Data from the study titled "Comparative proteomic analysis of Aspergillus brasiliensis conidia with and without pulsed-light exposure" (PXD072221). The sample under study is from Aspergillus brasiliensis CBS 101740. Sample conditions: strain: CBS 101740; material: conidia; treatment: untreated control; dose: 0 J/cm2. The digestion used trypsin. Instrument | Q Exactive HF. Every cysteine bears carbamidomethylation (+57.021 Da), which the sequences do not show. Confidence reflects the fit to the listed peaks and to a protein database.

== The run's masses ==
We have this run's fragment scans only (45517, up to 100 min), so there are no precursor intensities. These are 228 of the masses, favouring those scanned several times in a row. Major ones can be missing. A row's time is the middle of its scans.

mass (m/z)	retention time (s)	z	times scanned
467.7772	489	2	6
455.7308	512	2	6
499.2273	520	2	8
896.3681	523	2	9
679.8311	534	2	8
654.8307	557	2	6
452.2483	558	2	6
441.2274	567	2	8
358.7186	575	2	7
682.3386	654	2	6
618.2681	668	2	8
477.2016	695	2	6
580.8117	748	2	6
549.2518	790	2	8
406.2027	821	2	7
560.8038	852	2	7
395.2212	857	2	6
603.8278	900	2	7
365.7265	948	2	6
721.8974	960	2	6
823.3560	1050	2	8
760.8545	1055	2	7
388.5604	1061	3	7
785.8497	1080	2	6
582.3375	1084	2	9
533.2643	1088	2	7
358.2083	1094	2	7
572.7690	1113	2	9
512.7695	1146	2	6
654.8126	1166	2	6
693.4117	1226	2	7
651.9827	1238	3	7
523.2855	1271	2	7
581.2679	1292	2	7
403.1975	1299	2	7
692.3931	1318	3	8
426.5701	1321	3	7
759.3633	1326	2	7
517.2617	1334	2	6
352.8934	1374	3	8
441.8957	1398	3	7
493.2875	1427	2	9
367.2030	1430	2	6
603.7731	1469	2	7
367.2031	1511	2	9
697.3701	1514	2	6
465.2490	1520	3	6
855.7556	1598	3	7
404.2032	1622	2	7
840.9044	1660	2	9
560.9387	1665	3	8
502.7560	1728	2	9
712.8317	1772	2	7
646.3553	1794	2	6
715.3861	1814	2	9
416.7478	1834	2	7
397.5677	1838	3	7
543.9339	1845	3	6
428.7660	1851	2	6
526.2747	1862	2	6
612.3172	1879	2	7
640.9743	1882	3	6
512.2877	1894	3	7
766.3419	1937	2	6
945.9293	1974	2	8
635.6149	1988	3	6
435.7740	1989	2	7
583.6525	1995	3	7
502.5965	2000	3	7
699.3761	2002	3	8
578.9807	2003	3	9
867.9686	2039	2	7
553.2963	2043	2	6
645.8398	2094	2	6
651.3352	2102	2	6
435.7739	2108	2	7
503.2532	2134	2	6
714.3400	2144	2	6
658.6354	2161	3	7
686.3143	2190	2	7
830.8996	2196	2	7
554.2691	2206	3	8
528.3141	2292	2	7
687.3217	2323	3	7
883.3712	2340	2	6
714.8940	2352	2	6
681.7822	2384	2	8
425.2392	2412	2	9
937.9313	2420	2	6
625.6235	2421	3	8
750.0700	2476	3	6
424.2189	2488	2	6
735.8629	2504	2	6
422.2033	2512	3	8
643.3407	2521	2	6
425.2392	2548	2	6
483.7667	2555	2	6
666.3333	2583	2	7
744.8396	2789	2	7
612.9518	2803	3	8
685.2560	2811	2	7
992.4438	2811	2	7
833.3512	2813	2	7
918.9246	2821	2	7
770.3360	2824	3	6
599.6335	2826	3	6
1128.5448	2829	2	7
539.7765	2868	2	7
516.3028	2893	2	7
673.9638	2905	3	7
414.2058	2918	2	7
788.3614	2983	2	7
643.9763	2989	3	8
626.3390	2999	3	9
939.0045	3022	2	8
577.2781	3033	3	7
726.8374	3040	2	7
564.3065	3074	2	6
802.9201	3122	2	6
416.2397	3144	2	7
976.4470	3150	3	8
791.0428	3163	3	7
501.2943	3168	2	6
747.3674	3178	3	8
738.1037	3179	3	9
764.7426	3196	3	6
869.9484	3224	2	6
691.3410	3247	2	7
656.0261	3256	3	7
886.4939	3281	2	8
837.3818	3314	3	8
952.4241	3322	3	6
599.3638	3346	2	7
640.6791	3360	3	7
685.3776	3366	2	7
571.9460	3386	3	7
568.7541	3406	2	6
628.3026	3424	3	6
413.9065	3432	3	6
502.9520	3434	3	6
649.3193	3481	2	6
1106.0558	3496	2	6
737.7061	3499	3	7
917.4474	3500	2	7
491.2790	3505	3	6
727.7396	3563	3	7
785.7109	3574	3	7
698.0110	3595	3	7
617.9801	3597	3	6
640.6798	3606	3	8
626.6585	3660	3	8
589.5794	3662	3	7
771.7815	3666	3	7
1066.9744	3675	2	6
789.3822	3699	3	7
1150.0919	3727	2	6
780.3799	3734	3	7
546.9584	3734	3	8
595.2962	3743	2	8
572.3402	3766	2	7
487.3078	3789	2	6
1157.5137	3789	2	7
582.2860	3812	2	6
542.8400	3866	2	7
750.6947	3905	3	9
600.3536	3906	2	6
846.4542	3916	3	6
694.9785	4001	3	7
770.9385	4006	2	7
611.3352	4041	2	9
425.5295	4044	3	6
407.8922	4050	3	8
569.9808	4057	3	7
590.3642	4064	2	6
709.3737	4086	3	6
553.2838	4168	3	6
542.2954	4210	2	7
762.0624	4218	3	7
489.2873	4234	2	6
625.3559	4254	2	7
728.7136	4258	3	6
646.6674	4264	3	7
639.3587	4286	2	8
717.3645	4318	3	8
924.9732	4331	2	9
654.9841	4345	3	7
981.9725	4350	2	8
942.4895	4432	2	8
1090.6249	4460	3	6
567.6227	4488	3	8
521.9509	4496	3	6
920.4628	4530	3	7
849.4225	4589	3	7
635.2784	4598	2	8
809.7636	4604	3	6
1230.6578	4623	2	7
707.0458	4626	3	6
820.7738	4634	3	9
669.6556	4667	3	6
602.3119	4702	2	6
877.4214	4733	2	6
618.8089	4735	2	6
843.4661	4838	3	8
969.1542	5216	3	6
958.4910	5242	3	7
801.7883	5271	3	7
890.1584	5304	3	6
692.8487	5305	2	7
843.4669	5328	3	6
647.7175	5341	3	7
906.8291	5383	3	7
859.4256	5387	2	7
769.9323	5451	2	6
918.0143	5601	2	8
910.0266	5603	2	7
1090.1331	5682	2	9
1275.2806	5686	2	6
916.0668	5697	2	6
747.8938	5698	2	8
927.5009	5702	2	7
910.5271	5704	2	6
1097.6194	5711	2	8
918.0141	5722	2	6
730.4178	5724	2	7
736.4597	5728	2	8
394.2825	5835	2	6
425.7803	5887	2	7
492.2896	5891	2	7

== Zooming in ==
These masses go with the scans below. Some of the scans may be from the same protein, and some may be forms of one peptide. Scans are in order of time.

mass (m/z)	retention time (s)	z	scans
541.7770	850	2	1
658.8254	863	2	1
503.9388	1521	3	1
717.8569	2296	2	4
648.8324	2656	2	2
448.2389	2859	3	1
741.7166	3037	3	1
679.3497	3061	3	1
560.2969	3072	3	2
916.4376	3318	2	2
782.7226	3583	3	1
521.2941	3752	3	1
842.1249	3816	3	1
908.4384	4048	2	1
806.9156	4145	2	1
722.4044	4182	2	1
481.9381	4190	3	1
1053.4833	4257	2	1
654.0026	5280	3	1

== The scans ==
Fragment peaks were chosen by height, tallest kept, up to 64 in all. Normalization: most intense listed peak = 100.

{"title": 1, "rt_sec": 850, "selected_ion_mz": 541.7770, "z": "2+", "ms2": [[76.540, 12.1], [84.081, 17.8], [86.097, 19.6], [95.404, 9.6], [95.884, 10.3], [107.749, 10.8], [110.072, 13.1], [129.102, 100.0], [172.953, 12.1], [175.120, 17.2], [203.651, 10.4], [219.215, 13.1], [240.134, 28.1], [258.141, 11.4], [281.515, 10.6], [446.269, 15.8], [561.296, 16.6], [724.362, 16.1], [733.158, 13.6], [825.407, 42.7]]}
Putative peptide: EKTYDLTGR, 99%
Protein: Ceramide-binding protein SVF1 (ASPBRDRAFT_56258, A0A1L9UFS8)
Peak assignments:
84.081	imm. K-NH3
86.097	imm. L/I
175.120	y1
240.134	b2-H2O
258.141	b2
446.269	y4
561.296	y5
724.362	y6
825.407	y7

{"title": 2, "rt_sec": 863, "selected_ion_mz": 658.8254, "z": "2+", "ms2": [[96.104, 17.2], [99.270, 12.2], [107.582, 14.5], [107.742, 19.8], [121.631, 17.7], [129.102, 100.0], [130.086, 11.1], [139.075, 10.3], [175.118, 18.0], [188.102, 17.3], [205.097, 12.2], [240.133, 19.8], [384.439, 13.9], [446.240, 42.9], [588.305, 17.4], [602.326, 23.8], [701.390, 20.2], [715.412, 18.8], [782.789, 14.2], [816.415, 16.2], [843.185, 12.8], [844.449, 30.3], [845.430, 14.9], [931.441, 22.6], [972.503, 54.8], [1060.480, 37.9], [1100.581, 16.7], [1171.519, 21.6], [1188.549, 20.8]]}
Putative peptide: KQEDDLEAAAAR, 99%
Protein: Eukaryotic translation initiation factor 5B (ASPBRDRAFT_193814, A0A1L9UTS9)
Peak assignments:
175.118	y1
240.133	b2-NH3
588.305	y6
701.390	y7
816.415	y8
931.441	y9
1060.480	y10
1171.519	y11-NH3
1188.549	y11

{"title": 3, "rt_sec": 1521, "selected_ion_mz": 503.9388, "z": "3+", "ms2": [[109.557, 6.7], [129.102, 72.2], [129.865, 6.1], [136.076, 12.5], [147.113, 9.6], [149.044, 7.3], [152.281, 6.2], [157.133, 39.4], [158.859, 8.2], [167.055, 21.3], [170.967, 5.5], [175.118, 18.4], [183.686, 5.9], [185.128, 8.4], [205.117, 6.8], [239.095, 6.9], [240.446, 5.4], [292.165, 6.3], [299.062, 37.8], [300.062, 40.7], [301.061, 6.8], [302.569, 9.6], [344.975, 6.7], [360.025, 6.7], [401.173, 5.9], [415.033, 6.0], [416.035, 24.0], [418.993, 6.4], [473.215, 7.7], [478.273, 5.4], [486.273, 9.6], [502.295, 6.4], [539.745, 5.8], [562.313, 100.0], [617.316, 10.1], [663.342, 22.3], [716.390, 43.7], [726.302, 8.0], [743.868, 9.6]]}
Putative peptide: AISDPAVPREEAVR, 70%
Protein: Carnitine O-acetyltransferase, mitochondrial (ASPBRDRAFT_47203, A0A1L9U999), if the peptide is right
Peak assignments:
157.133	a2
175.118	y1
185.128	b2
478.273	y8 2+
562.313	y10 2+
663.342	y12 2+

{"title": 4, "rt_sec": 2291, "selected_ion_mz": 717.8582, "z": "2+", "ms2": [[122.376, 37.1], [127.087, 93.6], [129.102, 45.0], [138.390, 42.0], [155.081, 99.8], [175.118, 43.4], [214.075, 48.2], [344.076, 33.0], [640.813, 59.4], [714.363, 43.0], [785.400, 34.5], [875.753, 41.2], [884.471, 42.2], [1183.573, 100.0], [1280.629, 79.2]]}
Putative peptide: GPPPSDVAPWQQR, 99%
Protein: CCHC-type domain-containing protein (ASPBRDRAFT_396839, A0A1L9UWT1)
Peak assignments:
127.087	a2
155.081	b2
175.118	y1
640.813	y11 2+
714.363	y5
785.400	y6
884.471	y7
1183.573	y10
1280.629	y11

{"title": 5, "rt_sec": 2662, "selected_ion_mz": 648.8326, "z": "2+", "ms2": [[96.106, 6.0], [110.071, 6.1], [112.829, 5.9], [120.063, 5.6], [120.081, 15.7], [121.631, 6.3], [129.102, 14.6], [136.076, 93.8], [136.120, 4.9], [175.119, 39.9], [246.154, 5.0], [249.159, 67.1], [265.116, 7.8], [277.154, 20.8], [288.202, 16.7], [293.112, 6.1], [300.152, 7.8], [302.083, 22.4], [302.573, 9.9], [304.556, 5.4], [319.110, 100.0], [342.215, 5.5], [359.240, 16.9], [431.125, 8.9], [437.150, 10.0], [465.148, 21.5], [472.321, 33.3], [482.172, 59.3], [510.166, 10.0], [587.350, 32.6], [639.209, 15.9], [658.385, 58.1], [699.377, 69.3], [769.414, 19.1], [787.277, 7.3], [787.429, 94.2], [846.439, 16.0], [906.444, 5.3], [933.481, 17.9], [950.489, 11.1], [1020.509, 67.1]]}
Putative peptide: YLSSFPVQAER, 99%
Protein: Galactokinase (ASPBRDRAFT_125845, A0A1L9UJQ8)
Peak assignments:
120.081	imm. F
136.076	imm. Y
175.119	y1
249.159	a2
277.154	b2
699.377	y6
846.439	y7
933.481	y8
1020.509	y9

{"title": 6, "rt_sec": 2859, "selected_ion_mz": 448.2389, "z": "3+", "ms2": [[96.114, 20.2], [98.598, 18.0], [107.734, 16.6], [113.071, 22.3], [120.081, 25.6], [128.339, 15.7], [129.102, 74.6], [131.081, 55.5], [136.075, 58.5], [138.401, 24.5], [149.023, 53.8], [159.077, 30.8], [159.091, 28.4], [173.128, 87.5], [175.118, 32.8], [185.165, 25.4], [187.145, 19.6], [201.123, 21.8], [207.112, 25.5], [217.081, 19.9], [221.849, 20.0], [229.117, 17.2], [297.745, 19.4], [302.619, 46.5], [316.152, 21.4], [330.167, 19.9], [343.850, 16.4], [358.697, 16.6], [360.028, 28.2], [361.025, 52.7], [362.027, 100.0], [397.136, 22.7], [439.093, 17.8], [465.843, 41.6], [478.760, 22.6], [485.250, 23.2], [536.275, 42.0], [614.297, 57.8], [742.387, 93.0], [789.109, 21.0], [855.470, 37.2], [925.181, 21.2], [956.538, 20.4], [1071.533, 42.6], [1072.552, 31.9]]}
Putative peptide: ASIDTLKEFYR, 99%
Protein: Eukaryotic translation initiation factor 5B (ASPBRDRAFT_193814, A0A1L9UTS9)
Peak assignments:
120.081	imm. F
131.081	a2
136.075	imm. Y
159.077	b2
175.118	y1
316.152	int. SID
330.167	int. IDT
478.760	y7 2+
485.250	y3
536.275	y8 2+
614.297	y4
742.387	y5
855.470	y6
1071.533	y8

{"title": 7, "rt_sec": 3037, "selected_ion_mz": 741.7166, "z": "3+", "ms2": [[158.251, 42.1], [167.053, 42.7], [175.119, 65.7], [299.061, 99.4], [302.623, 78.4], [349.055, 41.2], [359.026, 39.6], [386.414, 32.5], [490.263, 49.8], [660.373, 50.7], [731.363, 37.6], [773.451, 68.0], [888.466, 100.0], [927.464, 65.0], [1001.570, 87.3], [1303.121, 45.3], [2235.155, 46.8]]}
Putative peptide: ANNHDVSKQDLLDLAVVSER, 90%
Protein: Galactokinase (ASPBRDRAFT_125845, A0A1L9UJQ8)
Peak assignments:
175.119	y1
490.263	y4
660.373	y6
773.451	y7
888.466	y8
1001.570	y9

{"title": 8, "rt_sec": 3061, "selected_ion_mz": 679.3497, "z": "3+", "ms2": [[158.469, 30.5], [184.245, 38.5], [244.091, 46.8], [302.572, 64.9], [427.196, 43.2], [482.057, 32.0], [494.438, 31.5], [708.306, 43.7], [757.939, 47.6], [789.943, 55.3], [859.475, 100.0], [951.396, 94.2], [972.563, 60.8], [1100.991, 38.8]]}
Putative peptide: RIQYLGQLLNESQASCR, 90%
Protein: Galactokinase (ASPBRDRAFT_125845, A0A1L9UJQ8)
Peak assignments:
244.091	int. NE
708.306	y6
859.475	b7
951.396	y8
972.563	b8

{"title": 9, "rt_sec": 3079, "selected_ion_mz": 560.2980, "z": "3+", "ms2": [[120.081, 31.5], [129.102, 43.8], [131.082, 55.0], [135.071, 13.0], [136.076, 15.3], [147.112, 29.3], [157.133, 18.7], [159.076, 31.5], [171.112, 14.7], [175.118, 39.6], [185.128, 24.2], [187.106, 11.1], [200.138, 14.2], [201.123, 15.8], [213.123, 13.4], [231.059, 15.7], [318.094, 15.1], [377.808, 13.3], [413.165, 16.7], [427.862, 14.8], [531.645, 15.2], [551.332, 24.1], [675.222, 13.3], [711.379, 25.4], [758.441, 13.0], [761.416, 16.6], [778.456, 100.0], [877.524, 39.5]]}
Putative peptide: SAVNDDSLVNLTFKR, 90%
Protein: Ceramide-binding protein SVF1 (ASPBRDRAFT_56258, A0A1L9UFS8)
Peak assignments:
120.081	imm. F
131.082	a2
159.076	b2
171.112	int. AV
175.118	y1
201.123	int. SL
231.059	int. DD
318.094	int. DDS
551.332	y4
711.379	y12 2+
778.456	y6
877.524	y7

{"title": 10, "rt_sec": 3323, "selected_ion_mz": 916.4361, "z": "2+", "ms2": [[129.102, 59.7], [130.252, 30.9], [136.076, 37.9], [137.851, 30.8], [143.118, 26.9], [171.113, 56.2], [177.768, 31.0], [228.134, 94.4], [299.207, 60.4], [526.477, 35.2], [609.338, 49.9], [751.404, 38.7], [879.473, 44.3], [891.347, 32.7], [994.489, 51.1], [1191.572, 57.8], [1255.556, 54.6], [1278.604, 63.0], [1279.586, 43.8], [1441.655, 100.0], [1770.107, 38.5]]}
Putative peptide: AVGVYSGGM[Oxidation]DQAASIFSR, 90%
Protein: Galactokinase (ASPBRDRAFT_125845, A0A1L9UJQ8)
Peak assignments:
136.076	imm. Y
143.118	a2
171.113	b2
228.134	b3
609.338	y5
751.404	y7
879.473	y8
994.489	y9
1191.572	y12-CH4SO
1255.556	y12
1278.604	y13-CH4SO

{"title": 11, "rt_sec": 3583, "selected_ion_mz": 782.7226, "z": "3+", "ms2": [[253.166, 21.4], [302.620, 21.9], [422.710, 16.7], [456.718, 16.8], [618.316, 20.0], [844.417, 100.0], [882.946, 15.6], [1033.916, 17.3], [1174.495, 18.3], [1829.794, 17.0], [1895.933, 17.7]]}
Putative peptide: LRPPDEGM[Oxidation]FDITIPESQVER as its M+1 isotope, 60%
Protein: Uncharacterized protein (ASPBRDRAFT_656445, A0A1L9V2L7), if the peptide is right
Peak assignments:
253.166	b2-NH3
422.710	y7 2+
456.718	b8 2+
618.316	y5
844.417	y7

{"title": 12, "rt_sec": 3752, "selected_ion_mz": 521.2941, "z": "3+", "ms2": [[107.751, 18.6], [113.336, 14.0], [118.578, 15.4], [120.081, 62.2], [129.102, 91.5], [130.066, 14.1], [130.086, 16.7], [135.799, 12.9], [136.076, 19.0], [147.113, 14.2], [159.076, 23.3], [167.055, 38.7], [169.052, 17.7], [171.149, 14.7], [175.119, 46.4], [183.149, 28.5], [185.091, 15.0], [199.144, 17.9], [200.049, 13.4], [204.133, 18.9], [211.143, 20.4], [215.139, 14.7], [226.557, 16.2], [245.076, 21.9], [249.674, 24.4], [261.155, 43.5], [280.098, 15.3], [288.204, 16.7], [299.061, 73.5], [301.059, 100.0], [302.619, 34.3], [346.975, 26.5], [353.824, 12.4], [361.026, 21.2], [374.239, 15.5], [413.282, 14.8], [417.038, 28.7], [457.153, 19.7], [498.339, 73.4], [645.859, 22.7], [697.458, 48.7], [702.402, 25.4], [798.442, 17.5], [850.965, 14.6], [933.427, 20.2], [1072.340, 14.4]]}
Putative peptide: unidentified

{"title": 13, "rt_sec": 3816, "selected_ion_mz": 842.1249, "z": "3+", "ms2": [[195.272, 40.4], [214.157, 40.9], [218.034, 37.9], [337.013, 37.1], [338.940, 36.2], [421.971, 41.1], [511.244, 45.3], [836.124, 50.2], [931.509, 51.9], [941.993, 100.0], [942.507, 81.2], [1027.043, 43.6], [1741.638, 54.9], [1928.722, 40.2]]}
Putative peptide: QLTQGLPADEVLVLDKHFVGTSR as its M+1 isotope, 60%
Protein: Alkaline phosphatase (ASPBRDRAFT_195460, A0A1L9UM83), if the peptide is right
Peak assignments:
214.157	a2
511.244	b5-NH3
836.124	prec-NH3 3+
931.509	y8
941.993	y17 2+
1027.043	y19 2+

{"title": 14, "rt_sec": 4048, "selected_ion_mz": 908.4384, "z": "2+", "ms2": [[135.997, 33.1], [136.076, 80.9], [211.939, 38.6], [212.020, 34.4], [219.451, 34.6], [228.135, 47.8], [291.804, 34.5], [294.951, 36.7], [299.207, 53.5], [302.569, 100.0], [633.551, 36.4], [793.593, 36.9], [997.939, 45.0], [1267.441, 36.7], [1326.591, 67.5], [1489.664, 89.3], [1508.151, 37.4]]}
Putative peptide: AVGVYSGGMDQAASIFSR, 60%
Protein: Galactokinase (ASPBRDRAFT_125845, A0A1L9UJQ8), if the peptide is right
Peak assignments:
136.076	imm. Y
228.135	b3
1326.591	y13
1489.664	y14

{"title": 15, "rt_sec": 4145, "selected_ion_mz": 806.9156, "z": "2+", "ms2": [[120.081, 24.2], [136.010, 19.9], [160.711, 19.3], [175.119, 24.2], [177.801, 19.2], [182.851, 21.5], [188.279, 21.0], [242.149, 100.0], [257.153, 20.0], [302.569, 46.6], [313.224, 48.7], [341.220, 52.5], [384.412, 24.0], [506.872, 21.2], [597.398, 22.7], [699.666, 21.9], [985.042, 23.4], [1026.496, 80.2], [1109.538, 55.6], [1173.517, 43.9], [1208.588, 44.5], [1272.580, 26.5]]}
Putative peptide: AGLVVM[Oxidation]GGESNFLFR, 90%
Protein: IMP-specific 5'-nucleotidase 1 (ASPBRDRAFT_210144, A0A1L9U987)
Peak assignments:
120.081	imm. F
175.119	y1
242.149	b3
313.224	a4
341.220	b4
1026.496	y9
1109.538	y10-CH4SO
1173.517	y10
1272.580	y11

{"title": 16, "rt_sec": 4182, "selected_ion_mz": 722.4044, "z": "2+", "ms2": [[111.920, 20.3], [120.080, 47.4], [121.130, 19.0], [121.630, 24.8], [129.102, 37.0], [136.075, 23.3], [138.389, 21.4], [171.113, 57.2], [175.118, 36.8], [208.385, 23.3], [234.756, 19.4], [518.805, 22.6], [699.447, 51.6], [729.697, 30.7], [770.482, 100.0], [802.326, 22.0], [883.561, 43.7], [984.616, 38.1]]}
Putative peptide: VAECTLAAVVLAAR, 90%
Protein: Galactokinase (ASPBRDRAFT_125845, A0A1L9UJQ8)
Peak assignments:
171.113	b2
175.118	y1
699.447	y7
770.482	y8
883.561	y9
984.616	y10

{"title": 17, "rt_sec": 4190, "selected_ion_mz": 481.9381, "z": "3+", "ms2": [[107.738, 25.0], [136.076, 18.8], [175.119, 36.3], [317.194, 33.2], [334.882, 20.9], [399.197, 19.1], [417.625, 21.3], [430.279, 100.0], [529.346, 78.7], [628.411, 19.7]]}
Putative peptide: VAECTLAAVVLAAR, 90%
Protein: Galactokinase (ASPBRDRAFT_125845, A0A1L9UJQ8)
Peak assignments:
175.119	y1
317.194	y3
430.279	y4
529.346	y5
628.411	y6

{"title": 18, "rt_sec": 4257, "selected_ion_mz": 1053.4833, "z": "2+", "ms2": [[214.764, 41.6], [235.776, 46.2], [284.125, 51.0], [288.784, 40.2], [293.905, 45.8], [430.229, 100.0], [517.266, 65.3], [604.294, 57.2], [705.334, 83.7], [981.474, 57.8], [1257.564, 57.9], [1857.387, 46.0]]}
Putative peptide: GSFSQLNDFEIYTSSPADK, 90%
Protein: Dienelactone hydrolase domain-containing protein (ASPBRDRAFT_26792, A0A1L9UXA9)
Peak assignments:
284.125	int. PAD
430.229	y4
517.266	y5
604.294	y6
705.334	y7
981.474	y9

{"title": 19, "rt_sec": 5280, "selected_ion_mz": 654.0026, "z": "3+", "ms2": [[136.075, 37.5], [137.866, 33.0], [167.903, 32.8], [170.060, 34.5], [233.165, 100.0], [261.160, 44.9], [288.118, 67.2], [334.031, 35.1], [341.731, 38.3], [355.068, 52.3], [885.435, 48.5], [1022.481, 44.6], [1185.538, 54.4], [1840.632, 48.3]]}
Putative peptide: IFTADIIYHLFDDFTK as its M+1 isotope, 90%
Protein: Eukaryotic translation initiation factor 5B (ASPBRDRAFT_193814, A0A1L9UTS9)
Peak assignments:
136.075	imm. Y
233.165	a2
261.160	b2
288.118	int. TAD
885.435	y7
1022.481	y8
1185.538	y9

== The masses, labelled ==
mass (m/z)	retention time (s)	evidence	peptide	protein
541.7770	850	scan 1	EKTYDLTGR	Ceramide-binding protein SVF1 (A0A1L9UFS8)
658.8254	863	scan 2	KQEDDLEAAAAR	Eukaryotic translation initiation factor 5B (A0A1L9UTS9)
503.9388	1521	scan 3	AISDPAVPREEAVR (uncertain)	Carnitine O-acetyltransferase, mitochondrial (A0A1L9U999), if the peptide is right
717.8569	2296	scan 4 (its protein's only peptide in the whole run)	GPPPSDVAPWQQR	CCHC-type domain-containing protein (A0A1L9UWT1) (rests on one peptide)
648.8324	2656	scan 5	YLSSFPVQAER	Galactokinase (A0A1L9UJQ8)
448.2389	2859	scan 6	ASIDTLKEFYR	Eukaryotic translation initiation factor 5B (A0A1L9UTS9)
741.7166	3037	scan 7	ANNHDVSKQDLLDLAVVSER	Galactokinase (A0A1L9UJQ8)
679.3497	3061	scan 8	RIQYLGQLLNESQASCR	Galactokinase (A0A1L9UJQ8)
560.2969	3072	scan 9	SAVNDDSLVNLTFKR	Ceramide-binding protein SVF1 (A0A1L9UFS8)
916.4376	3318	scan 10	AVGVYSGGM[Oxidation]DQAASIFSR	Galactokinase (A0A1L9UJQ8)
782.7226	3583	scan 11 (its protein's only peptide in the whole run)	LRPPDEGM[Oxidation]FDITIPESQVER as its M+1 isotope (uncertain)	Uncharacterized protein (A0A1L9V2L7), if the peptide is right (rests on one peptide)
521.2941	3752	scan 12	unlabelled	-
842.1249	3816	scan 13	QLTQGLPADEVLVLDKHFVGTSR as its M+1 isotope (uncertain)	Alkaline phosphatase (A0A1L9UM83), if the peptide is right
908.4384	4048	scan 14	AVGVYSGGMDQAASIFSR (uncertain)	Galactokinase (A0A1L9UJQ8), if the peptide is right
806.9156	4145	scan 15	AGLVVM[Oxidation]GGESNFLFR	IMP-specific 5'-nucleotidase 1 (A0A1L9U987)
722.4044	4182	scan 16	VAECTLAAVVLAAR	Galactokinase (A0A1L9UJQ8)
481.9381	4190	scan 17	VAECTLAAVVLAAR	Galactokinase (A0A1L9UJQ8)
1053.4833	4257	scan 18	GSFSQLNDFEIYTSSPADK	Dienelactone hydrolase domain-containing protein (A0A1L9UXA9)
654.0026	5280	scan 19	IFTADIIYHLFDDFTK as its M+1 isotope	Eukaryotic translation initiation factor 5B (A0A1L9UTS9)

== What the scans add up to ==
- Scans 1 and 9: 2 peptides of Ceramide-binding protein SVF1 (ASPBRDRAFT_56258, A0A1L9UFS8). These scans cover residues 139-153 and 197-205 of its 378 residues.
- Scans 2, 6 and 19: 3 peptides of Eukaryotic translation initiation factor 5B (ASPBRDRAFT_193814, A0A1L9UTS9). These scans cover residues 321-332, 896-911 and 1032-1042 of its 1063 residues.
- Scans 5, 7, 8, 10, 16 and 17: 5 peptides of Galactokinase (ASPBRDRAFT_125845, A0A1L9UJQ8). These scans cover residues 192-229, 281-294, 369-379 and 413-429 of its 540 residues. Scan 14 may belong here too.